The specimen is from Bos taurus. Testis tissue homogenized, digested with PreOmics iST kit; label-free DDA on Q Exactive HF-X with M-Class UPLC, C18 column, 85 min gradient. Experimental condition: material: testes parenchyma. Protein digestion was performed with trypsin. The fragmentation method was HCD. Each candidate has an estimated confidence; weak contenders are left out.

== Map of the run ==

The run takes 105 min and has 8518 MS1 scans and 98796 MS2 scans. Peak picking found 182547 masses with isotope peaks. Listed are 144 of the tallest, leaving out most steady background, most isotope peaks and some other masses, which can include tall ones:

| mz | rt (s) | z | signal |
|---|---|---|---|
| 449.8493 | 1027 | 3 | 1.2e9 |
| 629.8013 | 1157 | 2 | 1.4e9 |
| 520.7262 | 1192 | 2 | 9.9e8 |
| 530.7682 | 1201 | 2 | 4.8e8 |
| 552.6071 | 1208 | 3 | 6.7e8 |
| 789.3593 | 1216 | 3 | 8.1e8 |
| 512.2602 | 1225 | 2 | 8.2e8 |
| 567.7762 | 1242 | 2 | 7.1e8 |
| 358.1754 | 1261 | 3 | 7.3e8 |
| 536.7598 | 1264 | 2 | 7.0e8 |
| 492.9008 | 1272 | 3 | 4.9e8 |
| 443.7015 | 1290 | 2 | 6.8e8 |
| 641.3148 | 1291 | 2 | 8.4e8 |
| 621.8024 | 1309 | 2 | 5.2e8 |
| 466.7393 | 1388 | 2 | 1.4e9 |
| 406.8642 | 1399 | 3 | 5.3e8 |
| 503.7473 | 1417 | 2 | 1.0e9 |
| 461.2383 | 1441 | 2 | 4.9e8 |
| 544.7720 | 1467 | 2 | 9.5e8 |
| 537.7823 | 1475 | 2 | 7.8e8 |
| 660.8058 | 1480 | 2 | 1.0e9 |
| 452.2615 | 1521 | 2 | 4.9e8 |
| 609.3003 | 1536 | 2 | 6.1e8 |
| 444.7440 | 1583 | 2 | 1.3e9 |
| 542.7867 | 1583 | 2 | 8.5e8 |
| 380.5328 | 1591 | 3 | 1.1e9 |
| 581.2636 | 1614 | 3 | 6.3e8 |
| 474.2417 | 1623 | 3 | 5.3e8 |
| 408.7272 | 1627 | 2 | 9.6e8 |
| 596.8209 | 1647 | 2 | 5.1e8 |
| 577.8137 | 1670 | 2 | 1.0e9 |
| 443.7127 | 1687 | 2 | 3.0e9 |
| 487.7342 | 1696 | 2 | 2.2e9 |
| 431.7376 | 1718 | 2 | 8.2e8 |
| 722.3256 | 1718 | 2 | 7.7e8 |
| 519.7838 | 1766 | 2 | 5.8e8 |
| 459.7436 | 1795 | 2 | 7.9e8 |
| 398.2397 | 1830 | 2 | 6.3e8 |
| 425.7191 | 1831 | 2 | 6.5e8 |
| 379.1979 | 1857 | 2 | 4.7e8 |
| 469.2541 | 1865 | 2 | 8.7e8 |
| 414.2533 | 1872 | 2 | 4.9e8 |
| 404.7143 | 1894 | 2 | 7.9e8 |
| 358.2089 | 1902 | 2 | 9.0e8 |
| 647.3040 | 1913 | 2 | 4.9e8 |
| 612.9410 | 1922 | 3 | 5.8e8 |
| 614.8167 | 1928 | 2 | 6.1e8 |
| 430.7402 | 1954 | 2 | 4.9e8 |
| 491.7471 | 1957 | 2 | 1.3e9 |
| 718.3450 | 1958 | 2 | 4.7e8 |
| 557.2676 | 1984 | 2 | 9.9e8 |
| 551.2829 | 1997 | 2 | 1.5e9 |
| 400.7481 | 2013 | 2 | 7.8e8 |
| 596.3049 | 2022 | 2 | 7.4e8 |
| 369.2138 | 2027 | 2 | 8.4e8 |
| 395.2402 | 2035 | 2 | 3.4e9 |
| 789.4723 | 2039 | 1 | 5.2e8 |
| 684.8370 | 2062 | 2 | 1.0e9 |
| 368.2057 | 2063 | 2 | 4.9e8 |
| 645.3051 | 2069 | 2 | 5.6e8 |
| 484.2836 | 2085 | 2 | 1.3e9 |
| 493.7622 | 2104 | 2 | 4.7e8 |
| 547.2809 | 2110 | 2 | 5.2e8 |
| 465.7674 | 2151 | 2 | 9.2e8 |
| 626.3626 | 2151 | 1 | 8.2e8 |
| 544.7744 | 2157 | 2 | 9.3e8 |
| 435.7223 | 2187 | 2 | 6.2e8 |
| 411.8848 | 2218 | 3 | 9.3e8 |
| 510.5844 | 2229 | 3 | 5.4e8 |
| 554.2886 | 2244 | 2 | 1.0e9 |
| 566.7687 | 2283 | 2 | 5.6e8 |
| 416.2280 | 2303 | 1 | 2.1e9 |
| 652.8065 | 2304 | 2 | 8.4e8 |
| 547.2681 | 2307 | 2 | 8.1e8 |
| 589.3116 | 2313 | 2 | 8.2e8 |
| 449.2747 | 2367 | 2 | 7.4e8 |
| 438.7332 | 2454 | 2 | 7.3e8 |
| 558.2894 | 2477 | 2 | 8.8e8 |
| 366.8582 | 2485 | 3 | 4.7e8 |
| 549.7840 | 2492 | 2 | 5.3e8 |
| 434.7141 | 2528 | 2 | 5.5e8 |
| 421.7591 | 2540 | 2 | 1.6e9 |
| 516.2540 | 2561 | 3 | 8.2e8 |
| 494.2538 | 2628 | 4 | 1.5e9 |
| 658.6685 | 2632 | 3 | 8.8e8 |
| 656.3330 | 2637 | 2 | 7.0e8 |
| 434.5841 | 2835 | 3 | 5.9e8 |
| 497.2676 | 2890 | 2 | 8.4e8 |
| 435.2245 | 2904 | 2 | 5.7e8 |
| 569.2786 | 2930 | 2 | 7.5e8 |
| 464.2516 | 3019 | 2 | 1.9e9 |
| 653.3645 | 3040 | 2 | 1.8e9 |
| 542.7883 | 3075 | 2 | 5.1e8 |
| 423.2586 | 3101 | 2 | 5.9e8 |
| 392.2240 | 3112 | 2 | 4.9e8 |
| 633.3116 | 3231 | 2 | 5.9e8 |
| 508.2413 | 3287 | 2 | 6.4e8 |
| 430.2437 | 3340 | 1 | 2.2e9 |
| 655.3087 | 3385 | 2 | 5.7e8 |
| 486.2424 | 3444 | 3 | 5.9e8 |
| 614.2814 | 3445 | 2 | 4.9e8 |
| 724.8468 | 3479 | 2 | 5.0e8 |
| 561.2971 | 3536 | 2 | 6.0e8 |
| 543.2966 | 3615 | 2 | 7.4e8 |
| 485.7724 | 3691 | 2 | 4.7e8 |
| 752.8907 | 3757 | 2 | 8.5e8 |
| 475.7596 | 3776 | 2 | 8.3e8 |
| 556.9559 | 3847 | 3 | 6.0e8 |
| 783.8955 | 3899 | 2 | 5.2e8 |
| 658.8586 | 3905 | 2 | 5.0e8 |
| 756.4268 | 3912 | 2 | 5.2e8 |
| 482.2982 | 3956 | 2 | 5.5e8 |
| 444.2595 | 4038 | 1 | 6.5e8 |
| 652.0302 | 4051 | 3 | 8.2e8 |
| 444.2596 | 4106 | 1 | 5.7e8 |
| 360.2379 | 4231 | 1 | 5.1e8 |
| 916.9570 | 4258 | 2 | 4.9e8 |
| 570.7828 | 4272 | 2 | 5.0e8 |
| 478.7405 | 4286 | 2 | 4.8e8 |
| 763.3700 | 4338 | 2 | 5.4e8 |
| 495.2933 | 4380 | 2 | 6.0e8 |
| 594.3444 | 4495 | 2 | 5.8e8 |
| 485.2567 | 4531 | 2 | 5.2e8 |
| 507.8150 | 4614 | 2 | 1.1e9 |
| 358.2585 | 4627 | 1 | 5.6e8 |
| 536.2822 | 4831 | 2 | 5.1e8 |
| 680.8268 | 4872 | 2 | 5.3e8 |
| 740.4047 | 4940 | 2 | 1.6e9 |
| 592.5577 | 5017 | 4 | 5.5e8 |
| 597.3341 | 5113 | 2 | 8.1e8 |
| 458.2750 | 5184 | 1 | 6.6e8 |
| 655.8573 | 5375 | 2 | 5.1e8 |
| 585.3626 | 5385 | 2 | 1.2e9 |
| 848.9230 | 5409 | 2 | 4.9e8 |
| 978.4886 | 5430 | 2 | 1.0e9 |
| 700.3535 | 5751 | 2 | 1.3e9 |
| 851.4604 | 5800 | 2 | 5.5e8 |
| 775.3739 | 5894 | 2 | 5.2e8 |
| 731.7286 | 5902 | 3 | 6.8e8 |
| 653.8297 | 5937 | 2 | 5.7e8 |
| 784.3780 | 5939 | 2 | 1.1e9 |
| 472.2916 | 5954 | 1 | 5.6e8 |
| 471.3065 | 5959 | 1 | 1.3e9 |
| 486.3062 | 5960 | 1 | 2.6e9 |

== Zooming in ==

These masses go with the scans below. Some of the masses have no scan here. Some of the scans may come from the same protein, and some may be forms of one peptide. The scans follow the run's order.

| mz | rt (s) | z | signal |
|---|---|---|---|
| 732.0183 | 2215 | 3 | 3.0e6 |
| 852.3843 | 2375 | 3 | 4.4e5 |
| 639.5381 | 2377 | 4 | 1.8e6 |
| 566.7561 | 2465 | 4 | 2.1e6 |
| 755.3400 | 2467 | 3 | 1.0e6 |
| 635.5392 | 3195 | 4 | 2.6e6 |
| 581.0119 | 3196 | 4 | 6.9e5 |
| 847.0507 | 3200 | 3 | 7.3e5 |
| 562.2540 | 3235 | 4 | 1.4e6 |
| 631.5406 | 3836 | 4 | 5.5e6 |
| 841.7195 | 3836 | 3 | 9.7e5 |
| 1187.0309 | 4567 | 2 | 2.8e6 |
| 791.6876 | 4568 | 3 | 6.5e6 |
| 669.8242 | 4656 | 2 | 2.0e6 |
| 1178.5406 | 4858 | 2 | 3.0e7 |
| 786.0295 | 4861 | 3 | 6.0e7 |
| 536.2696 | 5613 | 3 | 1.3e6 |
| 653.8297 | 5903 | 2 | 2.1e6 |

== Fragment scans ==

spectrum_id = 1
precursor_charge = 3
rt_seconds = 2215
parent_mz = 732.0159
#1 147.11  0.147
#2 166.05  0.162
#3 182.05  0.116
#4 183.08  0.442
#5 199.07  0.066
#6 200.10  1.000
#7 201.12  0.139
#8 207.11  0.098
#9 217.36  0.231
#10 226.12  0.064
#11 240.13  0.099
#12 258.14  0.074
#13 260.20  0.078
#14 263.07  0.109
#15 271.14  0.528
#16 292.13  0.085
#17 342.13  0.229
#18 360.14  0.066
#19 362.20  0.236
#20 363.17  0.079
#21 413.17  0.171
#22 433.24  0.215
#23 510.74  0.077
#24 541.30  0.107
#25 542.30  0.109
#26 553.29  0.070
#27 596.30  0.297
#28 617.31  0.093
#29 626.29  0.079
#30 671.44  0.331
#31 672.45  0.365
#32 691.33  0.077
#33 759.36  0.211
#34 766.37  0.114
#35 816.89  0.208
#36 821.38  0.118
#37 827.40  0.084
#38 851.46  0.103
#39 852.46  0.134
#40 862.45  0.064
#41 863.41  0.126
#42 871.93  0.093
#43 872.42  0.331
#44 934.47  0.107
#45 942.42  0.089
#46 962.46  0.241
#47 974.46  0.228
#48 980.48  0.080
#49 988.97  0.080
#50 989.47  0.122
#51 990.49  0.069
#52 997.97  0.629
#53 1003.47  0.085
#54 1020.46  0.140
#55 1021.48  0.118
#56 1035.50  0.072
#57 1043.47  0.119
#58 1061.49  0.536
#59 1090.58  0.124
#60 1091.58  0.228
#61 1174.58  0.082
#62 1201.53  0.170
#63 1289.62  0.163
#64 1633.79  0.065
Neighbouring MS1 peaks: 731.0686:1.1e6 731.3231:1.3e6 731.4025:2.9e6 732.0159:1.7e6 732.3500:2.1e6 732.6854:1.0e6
Best match: AQAYQTGK(+57.02)DISTNYYASQK (confidence 70%)
From: Endoplasmin (HSP90B1, Q95M18), if the peptide is right
Ion assignments: 147.11 (y1) | 183.08 (b2-NH3) | 200.10 (b2) | 201.12 (IS internal) | 258.14 (y2-NH3) | 271.14 (b3) | 292.13 (YQ internal) | 362.20 (y3) | 363.17 (QAY internal) | 433.24 (y4) | 510.74 (b9 2+) | 596.30 (y5) | 759.36 (y6) | 766.37 (y13 2+) | 816.89 (y14 2+) | 871.93 (y15-H2O 2+) | 962.46 (y16 2+) | 974.46 (y8) | 988.97 (y17-H2O 2+) | 989.47 (y17-NH3 2+) | 997.97 (y17 2+) | 1020.46 (b9) | 1043.47 (y9-H2O) | 1061.49 (y9) | 1174.58 (y10)

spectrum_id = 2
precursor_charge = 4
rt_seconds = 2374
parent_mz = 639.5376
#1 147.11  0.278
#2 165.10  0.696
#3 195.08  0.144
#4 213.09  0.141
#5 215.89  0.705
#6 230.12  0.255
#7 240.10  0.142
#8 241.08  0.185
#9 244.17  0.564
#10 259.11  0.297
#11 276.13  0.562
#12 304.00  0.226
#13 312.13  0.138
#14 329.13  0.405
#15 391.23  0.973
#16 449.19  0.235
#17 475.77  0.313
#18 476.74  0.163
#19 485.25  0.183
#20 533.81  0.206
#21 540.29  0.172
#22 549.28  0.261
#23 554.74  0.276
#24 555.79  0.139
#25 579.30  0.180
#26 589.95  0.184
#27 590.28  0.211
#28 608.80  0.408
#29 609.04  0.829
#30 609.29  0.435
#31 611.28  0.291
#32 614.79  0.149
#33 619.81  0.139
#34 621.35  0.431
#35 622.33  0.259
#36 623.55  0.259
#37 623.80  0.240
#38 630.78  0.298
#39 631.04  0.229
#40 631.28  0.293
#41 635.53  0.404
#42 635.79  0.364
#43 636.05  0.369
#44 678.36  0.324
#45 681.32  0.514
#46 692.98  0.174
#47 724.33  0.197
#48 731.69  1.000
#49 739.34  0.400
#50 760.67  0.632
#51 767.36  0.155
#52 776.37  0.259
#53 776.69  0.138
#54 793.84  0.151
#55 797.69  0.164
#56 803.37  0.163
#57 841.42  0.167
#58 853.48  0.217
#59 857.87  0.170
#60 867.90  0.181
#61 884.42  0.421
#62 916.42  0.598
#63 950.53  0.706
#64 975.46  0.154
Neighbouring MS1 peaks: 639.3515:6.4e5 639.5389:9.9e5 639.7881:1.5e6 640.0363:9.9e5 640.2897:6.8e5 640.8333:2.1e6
Best match: FQSSHHPSDM(+15.99)TSLDQYVERM(+15.99)K (confidence 90%)
From: Endoplasmin (HSP90B1, Q95M18)
Ion assignments: 147.11 (y1) | 259.11 (b2-NH3) | 276.13 (b2) | 312.13 (SSH internal) | 449.19 (SSHH internal) | 476.74 (y7-NH3 2+) | 485.25 (y7 2+) | 579.30 (y4) | 611.28 (y15 3+) | 678.36 (y5) | 724.33 (b6) | 760.67 (y19 3+) | 793.84 (b14 2+) | 803.37 (y20 3+) | 841.42 (y6) | 857.87 (b15 2+) | 867.90 (y14 2+) | 884.42 (y15-CH4SO 2+) | 916.42 (y15 2+)

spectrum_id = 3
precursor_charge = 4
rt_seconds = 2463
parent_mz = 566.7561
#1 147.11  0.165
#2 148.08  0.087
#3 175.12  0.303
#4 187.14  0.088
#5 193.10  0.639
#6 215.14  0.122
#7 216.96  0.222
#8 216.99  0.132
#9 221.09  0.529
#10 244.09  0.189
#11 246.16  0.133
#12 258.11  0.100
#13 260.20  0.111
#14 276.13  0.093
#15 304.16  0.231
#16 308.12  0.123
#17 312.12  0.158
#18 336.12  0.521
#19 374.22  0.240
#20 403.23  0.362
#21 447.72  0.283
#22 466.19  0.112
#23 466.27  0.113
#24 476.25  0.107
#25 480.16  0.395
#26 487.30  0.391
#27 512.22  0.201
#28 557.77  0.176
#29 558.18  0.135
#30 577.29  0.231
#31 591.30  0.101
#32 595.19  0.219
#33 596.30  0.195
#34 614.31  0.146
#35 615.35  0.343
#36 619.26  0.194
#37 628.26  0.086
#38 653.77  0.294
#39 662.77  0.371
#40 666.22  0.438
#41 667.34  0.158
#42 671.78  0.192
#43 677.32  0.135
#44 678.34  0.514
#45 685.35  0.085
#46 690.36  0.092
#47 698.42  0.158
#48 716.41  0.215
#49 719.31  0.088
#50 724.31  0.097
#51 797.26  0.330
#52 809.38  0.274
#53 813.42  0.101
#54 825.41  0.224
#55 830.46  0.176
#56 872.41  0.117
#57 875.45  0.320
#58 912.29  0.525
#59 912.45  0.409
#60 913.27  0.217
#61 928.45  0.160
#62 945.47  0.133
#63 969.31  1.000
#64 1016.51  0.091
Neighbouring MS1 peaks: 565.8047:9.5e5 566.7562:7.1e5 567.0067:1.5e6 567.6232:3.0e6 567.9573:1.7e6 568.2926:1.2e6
Best match: FQSSHHPSDMTSLDQYVER (confidence 99%)
From: Endoplasmin (HSP90B1, Q95M18)
Ion assignments: 175.12 (y1) | 276.13 (b2) | 304.16 (y2) | 403.23 (y3) | 512.22 (b9 2+) | 619.26 (b11-H2O 2+) | 628.26 (b11 2+) | 662.77 (b12-H2O 2+) | 671.78 (b12 2+) | 677.32 (y5-NH3) | 719.31 (b13-H2O 2+) | 724.31 (b6) | 809.38 (y6)
Another precursor seems to contribute: GYSFTTTAER, charge 2, m/z 566.77; its peaks: 221.09 (b2) | 308.12 (b3) | 476.25 (y4) | 577.29 (y5) | 678.34 (y6) | 825.41 (y7)

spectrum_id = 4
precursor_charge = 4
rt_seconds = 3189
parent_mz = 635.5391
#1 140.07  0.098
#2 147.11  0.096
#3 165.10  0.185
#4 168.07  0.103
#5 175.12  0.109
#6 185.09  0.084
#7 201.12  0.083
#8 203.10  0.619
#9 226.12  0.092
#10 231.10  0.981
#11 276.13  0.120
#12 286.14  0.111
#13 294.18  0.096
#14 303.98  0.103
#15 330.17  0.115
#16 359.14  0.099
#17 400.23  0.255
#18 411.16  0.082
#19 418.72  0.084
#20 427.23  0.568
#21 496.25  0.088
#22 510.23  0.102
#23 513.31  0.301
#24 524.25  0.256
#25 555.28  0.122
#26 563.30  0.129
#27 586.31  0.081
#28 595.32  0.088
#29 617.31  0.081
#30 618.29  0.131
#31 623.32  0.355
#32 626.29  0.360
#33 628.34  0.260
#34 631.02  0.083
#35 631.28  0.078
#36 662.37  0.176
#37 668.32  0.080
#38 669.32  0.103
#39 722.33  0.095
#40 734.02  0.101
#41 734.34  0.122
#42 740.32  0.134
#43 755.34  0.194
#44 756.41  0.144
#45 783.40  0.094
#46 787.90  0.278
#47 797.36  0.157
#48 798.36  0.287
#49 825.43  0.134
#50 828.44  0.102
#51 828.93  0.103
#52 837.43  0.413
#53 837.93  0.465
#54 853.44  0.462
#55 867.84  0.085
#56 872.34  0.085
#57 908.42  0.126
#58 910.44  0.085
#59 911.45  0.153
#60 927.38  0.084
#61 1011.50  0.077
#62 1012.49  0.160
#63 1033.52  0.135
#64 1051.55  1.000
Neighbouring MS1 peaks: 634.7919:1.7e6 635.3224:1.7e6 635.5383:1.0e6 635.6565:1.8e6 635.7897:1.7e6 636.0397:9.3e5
Compared with scan 2, the neutral mass is about 15.99 Da lighter. The peaks in common include that scan's b2 and y1. Shifted by that mass, divided by the ion's charge: that scan's y4 to 563.30, y5 to 662.37, y6 to 825.43, y19 3+ to 755.34.
Best match: FQSSHHPSDM(+15.99)TSLDQYVERMK (confidence 90%)
From: Endoplasmin (HSP90B1, Q95M18)
Ion assignments: 147.11 (y1) | 276.13 (b2) | 563.30 (y4) | 631.28 (prec-NH3 4+) | 662.37 (y5) | 755.34 (y19 3+) | 825.43 (y6)
Another precursor seems to contribute: TEVTGDHIPTPQDLPQR, charge 3, m/z 635.32; its peaks: 175.12 (y1) | 231.10 (b2) | 330.17 (b3) | 400.23 (y3) | 513.31 (y4) | 628.34 (y5) | 1051.55 (y9)

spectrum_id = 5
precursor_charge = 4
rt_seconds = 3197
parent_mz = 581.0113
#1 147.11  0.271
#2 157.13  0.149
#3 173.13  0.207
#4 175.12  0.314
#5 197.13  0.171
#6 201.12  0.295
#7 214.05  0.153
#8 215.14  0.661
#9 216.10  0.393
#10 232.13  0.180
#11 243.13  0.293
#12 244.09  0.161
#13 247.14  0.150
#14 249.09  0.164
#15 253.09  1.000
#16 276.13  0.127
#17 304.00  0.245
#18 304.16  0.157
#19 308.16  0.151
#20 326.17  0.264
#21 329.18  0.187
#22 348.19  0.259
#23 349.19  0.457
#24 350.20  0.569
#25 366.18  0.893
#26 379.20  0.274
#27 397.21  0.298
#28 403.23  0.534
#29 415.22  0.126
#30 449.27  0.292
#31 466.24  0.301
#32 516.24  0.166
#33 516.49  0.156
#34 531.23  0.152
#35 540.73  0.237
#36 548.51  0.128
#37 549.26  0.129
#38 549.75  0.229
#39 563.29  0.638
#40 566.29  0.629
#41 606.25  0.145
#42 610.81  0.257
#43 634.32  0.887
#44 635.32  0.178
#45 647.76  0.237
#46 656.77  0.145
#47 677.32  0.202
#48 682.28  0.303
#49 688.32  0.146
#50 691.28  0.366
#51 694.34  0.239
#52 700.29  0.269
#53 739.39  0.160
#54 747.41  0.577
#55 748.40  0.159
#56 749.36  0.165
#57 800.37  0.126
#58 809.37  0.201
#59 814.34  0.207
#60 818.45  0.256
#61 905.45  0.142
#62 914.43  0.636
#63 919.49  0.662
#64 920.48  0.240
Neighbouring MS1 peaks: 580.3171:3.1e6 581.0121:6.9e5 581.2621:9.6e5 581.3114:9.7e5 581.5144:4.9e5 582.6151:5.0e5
Best match: FQSSHH(+57.02)PSDMTSLDQYVER (confidence 35%) / FQSSH(+57.02)HPSDMTSLDQYVER (confidence 35%)
From: Endoplasmin (HSP90B1, Q95M18), if the peptide is right
Ion assignments for the first candidate: 175.12 (y1) | 276.13 (b2) | 304.16 (y2) | 403.23 (y3) | 540.73 (b9 2+) | 549.26 (y4-NH3) | 566.29 (y4) | 606.25 (b10 2+) | 647.76 (b11-H2O 2+) | 656.77 (b11 2+) | 677.32 (y5-NH3) | 691.28 (b12-H2O 2+) | 694.34 (y5) | 700.29 (b12 2+) | 809.37 (y6) | 814.34 (b14 2+) | 905.45 (y7-NH3)

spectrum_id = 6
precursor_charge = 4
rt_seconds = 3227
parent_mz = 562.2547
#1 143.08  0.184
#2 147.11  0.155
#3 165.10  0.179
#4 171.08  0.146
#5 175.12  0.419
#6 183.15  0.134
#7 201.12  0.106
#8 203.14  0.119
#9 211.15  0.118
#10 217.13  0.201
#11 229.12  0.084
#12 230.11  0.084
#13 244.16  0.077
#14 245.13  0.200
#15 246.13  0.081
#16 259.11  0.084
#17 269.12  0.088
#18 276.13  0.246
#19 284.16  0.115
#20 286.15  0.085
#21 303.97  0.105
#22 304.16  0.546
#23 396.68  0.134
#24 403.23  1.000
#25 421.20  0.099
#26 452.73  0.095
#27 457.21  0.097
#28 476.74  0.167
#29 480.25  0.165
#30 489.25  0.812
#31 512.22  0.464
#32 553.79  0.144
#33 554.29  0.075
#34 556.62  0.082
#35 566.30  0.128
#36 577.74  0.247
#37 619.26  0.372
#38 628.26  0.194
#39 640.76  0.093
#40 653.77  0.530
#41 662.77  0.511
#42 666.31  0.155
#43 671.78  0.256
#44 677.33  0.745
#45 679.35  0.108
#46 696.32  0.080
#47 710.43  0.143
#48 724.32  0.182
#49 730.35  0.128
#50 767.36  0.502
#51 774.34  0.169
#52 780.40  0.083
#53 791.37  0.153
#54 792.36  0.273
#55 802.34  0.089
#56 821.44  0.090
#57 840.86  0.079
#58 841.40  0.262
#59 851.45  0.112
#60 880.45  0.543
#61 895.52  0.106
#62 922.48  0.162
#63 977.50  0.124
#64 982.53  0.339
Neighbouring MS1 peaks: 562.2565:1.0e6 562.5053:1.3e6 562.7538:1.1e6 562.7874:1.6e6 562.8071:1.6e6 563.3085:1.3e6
Relative to scan 3, the neutral mass is about 18.01 Da lighter. The peaks in common include scan 3's b2, b6, b9 2+, b11 2+, b12 2+, y1, y2 and y3. Moved by the same mass: scan 3's y6 to 791.37.
Best match: FQSSHHPSDMTSLD(-18.01)QYVER (confidence 85%)
From: Endoplasmin (HSP90B1, Q95M18)
Ion assignments: 175.12 (y1) | 201.12 (SL internal) | 229.12 (VE internal) | 259.11 (b2-NH3) | 276.13 (b2) | 286.15 (y2-H2O) | 304.16 (y2) | 403.23 (y3) | 452.73 (y7 2+) | 512.22 (b9 2+) | 566.30 (y4) | 577.74 (b10 2+) | 619.26 (b11-H2O 2+) | 628.26 (b11 2+) | 662.77 (b12-H2O 2+) | 671.78 (b12 2+) | 677.33 (y5-NH3) | 696.32 (a6) | 724.32 (b6) | 774.34 (y6-NH3) | 791.37 (y6) | 840.86 (b15 2+)

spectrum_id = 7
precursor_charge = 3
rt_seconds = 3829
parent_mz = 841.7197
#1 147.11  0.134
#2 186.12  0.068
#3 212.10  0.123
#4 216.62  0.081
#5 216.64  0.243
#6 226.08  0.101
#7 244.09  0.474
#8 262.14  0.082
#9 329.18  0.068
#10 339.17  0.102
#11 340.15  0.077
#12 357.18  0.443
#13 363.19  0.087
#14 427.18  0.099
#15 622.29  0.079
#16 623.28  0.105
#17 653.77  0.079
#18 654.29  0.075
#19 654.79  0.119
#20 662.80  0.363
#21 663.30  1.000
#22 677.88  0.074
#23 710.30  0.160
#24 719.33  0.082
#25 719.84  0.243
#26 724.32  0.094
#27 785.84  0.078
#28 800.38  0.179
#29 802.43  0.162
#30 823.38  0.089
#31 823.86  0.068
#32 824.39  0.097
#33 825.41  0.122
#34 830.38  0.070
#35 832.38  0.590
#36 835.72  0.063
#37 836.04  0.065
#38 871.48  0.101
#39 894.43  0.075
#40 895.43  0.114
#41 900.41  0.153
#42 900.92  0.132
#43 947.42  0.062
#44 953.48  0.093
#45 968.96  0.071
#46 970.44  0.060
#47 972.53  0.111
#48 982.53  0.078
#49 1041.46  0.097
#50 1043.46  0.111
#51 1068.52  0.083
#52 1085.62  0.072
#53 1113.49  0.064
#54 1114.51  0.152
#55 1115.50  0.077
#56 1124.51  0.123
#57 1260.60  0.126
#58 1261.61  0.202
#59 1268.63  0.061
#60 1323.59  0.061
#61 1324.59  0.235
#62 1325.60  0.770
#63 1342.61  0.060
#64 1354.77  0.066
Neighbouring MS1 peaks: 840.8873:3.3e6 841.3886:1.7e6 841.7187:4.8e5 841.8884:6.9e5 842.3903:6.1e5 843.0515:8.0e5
Against scan 2, the neutral mass is about 31.98 Da lighter. Recurring here: that scan's b6 and y1. Shifted by that mass, divided by the ion's charge: scan 2's y15 2+ to 900.41.
Best match: FQSSHHPSDMTSLDQYVERMK (confidence 90%)
From: Endoplasmin (HSP90B1, Q95M18)
Ion assignments: 147.11 (y1) | 719.33 (b13-H2O 2+) | 724.32 (b6) | 785.84 (b14 2+) | 835.72 (prec-H2O 3+) | 836.04 (prec-NH3 3+) | 900.41 (y15 2+) | 953.48 (y7) | 968.96 (y16 2+) | 1068.52 (y8) | 1114.51 (b19-H2O 2+) | 1115.50 (y19-H2O 2+) | 1124.51 (y19 2+) | 1268.63 (y10)

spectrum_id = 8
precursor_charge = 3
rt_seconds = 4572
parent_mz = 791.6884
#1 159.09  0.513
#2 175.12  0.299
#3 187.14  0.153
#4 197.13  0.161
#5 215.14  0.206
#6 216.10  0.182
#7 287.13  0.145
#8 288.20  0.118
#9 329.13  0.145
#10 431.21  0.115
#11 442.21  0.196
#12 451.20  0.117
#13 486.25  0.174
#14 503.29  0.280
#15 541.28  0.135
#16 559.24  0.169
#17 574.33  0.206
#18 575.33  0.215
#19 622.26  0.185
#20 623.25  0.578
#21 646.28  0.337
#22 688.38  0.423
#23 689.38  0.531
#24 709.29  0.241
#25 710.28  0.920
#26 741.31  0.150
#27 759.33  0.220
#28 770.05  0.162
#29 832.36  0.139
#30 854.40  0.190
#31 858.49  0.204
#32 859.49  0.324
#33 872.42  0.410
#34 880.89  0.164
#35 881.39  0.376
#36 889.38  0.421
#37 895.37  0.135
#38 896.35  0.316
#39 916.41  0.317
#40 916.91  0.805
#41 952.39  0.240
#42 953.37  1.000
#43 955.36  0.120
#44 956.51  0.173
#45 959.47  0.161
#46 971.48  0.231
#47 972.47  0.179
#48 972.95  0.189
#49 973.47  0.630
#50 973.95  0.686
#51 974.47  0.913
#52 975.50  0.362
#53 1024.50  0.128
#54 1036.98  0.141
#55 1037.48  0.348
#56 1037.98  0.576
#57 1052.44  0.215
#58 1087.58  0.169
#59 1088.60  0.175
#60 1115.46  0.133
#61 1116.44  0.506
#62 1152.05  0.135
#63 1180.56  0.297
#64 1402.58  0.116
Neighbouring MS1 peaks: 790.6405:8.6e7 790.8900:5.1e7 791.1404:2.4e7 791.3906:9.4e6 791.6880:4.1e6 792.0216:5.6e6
Best match: LTESPC(+57.02)ALVASQYGWSGN(+0.98)M(+15.99)ER (confidence 95%)
From: Endoplasmin (HSP90B1, Q95M18)
Ion assignments: 159.09 (immonium W) | 175.12 (y1) | 187.14 (a2) | 197.13 (b2-H2O) | 215.14 (b2) | 287.13 (y2-NH3) | 329.13 (PC(+57.02)A internal) | 431.21 (b4) | 442.21 (PC(+57.02)AL internal) | 451.20 (y3) | 541.28 (PC(+57.02)ALV internal) | 559.24 (y5-CH4SO) | 623.25 (y5) | 646.28 (y6-CH4SO) | 710.28 (y6) | 741.31 (b7-H2O) | 759.33 (b7) | 832.36 (y7-CH4SO) | 854.40 (b8-H2O) | 872.42 (b8) | 889.38 (y8-CH4SO) | 896.35 (y7) | 953.37 (y8) | 971.48 (b9) | 1052.44 (y9-CH4SO) | 1116.44 (y9) | 1402.58 (y12)

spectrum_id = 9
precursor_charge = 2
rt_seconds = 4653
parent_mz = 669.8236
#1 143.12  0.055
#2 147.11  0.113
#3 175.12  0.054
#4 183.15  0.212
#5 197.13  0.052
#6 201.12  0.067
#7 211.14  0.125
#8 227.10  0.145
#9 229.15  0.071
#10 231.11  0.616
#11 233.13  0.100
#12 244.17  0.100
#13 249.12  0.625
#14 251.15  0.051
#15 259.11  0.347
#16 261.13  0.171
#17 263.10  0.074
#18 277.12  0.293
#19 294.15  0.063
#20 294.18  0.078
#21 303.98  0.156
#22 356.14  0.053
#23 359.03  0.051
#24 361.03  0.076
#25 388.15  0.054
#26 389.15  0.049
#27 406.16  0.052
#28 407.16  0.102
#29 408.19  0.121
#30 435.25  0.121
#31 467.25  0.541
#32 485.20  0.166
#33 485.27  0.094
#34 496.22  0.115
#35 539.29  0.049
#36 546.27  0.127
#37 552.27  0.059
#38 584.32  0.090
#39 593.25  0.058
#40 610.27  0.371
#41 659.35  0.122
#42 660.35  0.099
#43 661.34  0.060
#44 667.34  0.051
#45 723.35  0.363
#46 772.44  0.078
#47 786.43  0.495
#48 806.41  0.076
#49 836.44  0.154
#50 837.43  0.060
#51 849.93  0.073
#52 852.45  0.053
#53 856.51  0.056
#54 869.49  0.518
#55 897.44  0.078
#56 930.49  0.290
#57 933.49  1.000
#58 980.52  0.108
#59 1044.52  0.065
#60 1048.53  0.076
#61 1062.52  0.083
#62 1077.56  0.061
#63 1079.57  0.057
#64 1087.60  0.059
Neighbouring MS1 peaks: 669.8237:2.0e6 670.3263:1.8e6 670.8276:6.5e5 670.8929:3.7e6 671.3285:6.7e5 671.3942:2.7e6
Best match: EFEPLLNW(+15.99)M(+15.99)K (confidence 90%)
From: Endoplasmin (HSP90B1, Q95M18)
Ion assignments: 147.11 (y1) | 183.15 (PL-CO internal) | 211.14 (PL internal) | 227.10 (EP internal) | 249.12 (a2) | 259.11 (b2-H2O) | 277.12 (b2) | 294.15 (y2) | 388.15 (b3-H2O) | 406.16 (b3) | 435.25 (y7-CH4SO 2+) | 467.25 (y7 2+) | 485.20 (b4-H2O) | 496.22 (y3) | 546.27 (y4-CH4SO) | 593.25 (y4-NH3) | 610.27 (y4) | 659.35 (y5-CH4SO) | 723.35 (y5) | 772.44 (y6-CH4SO) | 836.44 (y6) | 869.49 (y7-CH4SO) | 933.49 (y7) | 1044.52 (y8-H2O) | 1062.52 (y8)

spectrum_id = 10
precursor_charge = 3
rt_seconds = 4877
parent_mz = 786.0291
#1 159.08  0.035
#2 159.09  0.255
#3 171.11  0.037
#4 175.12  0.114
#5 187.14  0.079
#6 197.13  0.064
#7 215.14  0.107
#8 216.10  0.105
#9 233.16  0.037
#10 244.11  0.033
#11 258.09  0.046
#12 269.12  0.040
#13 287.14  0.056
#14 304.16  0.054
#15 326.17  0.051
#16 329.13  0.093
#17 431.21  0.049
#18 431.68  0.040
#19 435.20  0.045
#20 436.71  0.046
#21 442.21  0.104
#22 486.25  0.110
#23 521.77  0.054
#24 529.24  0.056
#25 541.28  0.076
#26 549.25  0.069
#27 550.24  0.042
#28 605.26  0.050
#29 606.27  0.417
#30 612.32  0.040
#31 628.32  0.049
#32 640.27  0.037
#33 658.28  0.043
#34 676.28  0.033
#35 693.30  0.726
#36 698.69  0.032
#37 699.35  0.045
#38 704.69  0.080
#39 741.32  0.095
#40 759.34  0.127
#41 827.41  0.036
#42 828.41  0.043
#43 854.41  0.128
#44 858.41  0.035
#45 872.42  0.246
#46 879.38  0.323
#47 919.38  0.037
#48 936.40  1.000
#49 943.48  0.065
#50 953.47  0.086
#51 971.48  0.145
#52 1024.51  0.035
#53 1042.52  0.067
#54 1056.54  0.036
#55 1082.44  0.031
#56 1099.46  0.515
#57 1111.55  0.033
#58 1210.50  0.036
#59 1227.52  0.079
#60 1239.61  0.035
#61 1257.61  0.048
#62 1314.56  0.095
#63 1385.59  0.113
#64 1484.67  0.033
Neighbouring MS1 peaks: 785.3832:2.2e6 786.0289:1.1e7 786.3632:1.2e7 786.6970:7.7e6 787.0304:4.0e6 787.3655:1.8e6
Compared with scan 8, this peptide measures about 16.98 Da lighter. Recurring here: scan 8's b2, b4, b7, b8, b9 and y1. Moved by the same mass: that scan's y5 to 606.27, y6 to 693.30, y7 to 879.38, y8 to 936.40, y9 to 1099.46.
Best match: LTESPC(+57.02)ALVASQYGWSGNMER (confidence 99%)
From: Endoplasmin (HSP90B1, Q95M18)
Ion assignments: 159.08 (AS internal) | 159.09 (immonium W) | 171.11 (VA internal) | 175.12 (y1) | 187.14 (a2) | 197.13 (b2-H2O) | 215.14 (b2) | 216.10 (SQ internal) | 258.09 (PC(+57.02) internal) | 287.14 (y2-NH3) | 304.16 (y2) | 326.17 (b3-H2O) | 329.13 (PC(+57.02)A internal) | 431.21 (b4) | 431.68 (y7-NH3 2+) | 435.20 (y3) | 442.21 (PC(+57.02)AL internal) | 541.28 (PC(+57.02)ALV internal) | 549.25 (y4) | 550.24 (y9 2+) | 605.26 (y10-H2O 2+) | 606.27 (y5) | 612.32 (PC(+57.02)ALVA internal) | 676.28 (y6-NH3) | 693.30 (y6) | 741.32 (b7-H2O) | 759.34 (b7) | 854.41 (b8-H2O) | 872.42 (b8) | 879.38 (y7) | 919.38 (y8-NH3) | 936.40 (y8) | 953.47 (b9-H2O) | 971.48 (b9) | 1024.51 (b10-H2O) | 1042.52 (b10) | 1082.44 (y9-NH3) | 1099.46 (y9) | 1111.55 (b11-H2O) | 1210.50 (y10-NH3) | 1227.52 (y10) | 1239.61 (b12-H2O) | 1257.61 (b12) | 1314.56 (y11) | 1385.59 (y12) | 1484.67 (y13)

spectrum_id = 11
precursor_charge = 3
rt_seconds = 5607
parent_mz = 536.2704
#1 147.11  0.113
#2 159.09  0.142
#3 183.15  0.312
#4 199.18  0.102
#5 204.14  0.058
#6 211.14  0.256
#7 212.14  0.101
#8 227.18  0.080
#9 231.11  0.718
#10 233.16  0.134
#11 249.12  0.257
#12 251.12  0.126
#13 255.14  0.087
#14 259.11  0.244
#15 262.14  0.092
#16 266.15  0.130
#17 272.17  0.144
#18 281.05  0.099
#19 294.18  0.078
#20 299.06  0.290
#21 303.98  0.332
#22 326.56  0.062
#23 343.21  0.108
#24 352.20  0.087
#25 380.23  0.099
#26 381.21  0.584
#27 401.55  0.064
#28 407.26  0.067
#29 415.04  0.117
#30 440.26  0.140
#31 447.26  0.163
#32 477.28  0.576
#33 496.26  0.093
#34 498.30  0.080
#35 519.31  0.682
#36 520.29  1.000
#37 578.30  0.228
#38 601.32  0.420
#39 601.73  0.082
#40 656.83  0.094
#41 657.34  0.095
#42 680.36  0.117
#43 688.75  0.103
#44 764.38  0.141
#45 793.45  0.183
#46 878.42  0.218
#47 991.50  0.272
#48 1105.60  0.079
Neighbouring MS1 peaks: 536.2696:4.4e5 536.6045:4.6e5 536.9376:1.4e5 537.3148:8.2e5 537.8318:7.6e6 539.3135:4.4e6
Relative to scan 9, the neutral mass is about 268.16 Da heavier. Recurring here: scan 9's y1. Moved by the same mass, divided by the ion's charge: that scan's y3 to 764.38 (y5 here), y4 to 878.42 (y6 here), y5 to 991.50 (y7 here), y7 2+ to 601.32 (y9 2+ here).
Best match: EFEPLLNWMK(+57.02)DK (confidence 75%)
From: Endoplasmin (HSP90B1, Q95M18), if the peptide is right
Ion assignments: 147.11 (y1) | 159.09 (immonium W) | 249.12 (a2) | 259.11 (b2-H2O) | 262.14 (y2) | 447.26 (y3) | 496.26 (y7 2+) | 578.30 (y4) | 601.32 (y9 2+) | 764.38 (y5) | 878.42 (y6) | 991.50 (y7)

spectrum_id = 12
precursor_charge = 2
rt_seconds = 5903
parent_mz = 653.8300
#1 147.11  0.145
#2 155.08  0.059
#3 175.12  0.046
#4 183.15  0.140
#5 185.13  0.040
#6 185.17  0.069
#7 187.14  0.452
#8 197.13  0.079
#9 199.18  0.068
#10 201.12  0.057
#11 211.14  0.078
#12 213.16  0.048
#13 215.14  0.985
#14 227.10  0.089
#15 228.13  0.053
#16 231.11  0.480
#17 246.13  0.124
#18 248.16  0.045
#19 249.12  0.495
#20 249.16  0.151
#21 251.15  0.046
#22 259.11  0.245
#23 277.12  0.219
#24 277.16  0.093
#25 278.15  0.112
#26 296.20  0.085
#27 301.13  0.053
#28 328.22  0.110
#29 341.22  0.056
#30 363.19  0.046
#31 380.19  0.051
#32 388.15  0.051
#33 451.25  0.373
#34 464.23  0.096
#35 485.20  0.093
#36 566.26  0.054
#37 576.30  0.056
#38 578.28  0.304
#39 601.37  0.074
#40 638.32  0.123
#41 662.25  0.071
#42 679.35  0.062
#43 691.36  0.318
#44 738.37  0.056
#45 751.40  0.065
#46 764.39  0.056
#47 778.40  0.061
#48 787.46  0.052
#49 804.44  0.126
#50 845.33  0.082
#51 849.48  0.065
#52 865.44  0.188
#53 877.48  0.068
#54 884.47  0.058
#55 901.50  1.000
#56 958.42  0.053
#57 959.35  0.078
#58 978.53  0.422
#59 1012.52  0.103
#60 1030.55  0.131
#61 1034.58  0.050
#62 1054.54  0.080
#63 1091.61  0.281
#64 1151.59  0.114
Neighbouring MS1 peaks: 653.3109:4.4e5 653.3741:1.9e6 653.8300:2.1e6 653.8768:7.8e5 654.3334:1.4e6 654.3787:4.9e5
Relative to scan 9, this peptide measures about 31.99 Da lighter. Recurring here: that scan's b2 and y1. Shifted by that mass: scan 9's y3 to 464.23, y4 to 578.28, y5 to 691.36, y6 to 804.44, y7 to 901.50.
Best match: EFEPLLNWMK (confidence 99%)
From: Endoplasmin (HSP90B1, Q95M18)
Ion assignments: 147.11 (y1) | 249.12 (a2) | 259.11 (b2-H2O) | 277.12 (b2) | 278.15 (y2) | 341.22 (LLN internal) | 388.15 (b3-H2O) | 451.25 (y7 2+) | 464.23 (y3) | 485.20 (b4-H2O) | 578.28 (y4) | 691.36 (y5) | 804.44 (y6) | 884.47 (y7-NH3) | 901.50 (y7) | 1012.52 (y8-H2O) | 1030.55 (y8)
Another precursor seems to contribute: TLLLNIFQDTK, charge 2, m/z 653.38; its peaks: 215.14 (b2) | 248.16 (y2) | 328.22 (b3) | 363.19 (y3) | 638.32 (y5) | 751.40 (y6) | 865.44 (y7) | 978.53 (y8) | 1091.61 (y9)

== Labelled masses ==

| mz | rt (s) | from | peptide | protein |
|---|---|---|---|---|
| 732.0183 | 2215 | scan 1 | AQAYQTGK(+57.02)DISTNYYASQK (uncertain) | HSP90B1, if the peptide is right |
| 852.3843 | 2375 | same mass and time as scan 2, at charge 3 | FQSSHHPSDM(+15.99)TSLDQYVERM(+15.99)K | HSP90B1 |
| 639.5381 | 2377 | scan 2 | FQSSHHPSDM(+15.99)TSLDQYVERM(+15.99)K | HSP90B1 |
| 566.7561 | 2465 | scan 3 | FQSSHHPSDMTSLDQYVER | HSP90B1 |
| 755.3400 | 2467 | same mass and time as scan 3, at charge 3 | FQSSHHPSDMTSLDQYVER | HSP90B1 |
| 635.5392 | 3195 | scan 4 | FQSSHHPSDM(+15.99)TSLDQYVERMK | HSP90B1 |
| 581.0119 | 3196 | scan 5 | FQSSHH(+57.02)PSDMTSLDQYVER (only a guess) | HSP90B1, if the peptide is right |
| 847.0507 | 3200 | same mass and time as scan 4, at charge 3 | FQSSHHPSDM(+15.99)TSLDQYVERMK | HSP90B1 |
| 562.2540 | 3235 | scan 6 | FQSSHHPSDMTSLD(-18.01)QYVER | HSP90B1 |
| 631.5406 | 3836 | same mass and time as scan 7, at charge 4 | FQSSHHPSDMTSLDQYVERMK | HSP90B1 |
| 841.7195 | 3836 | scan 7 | FQSSHHPSDMTSLDQYVERMK | HSP90B1 |
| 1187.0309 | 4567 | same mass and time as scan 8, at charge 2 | LTESPC(+57.02)ALVASQYGWSGN(+0.98)M(+15.99)ER | HSP90B1 |
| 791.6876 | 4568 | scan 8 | LTESPC(+57.02)ALVASQYGWSGN(+0.98)M(+15.99)ER | HSP90B1 |
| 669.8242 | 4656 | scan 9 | EFEPLLNW(+15.99)M(+15.99)K | HSP90B1 |
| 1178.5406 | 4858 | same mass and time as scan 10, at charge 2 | LTESPC(+57.02)ALVASQYGWSGNMER | HSP90B1 |
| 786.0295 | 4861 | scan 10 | LTESPC(+57.02)ALVASQYGWSGNMER | HSP90B1 |
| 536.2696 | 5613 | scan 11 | EFEPLLNWMK(+57.02)DK (uncertain) | HSP90B1, if the peptide is right |
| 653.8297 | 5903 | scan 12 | EFEPLLNWMK | HSP90B1 |

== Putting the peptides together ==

- Scans 2, 3, 4, 6, 7, 8, 9, 10 and 12: 4 peptides of Endoplasmin (HSP90B1, Q95M18). These scans cover residues 512-532, 614-623 and 640-660 of its 804 residues. Scans 1, 5 and 11 may belong here too.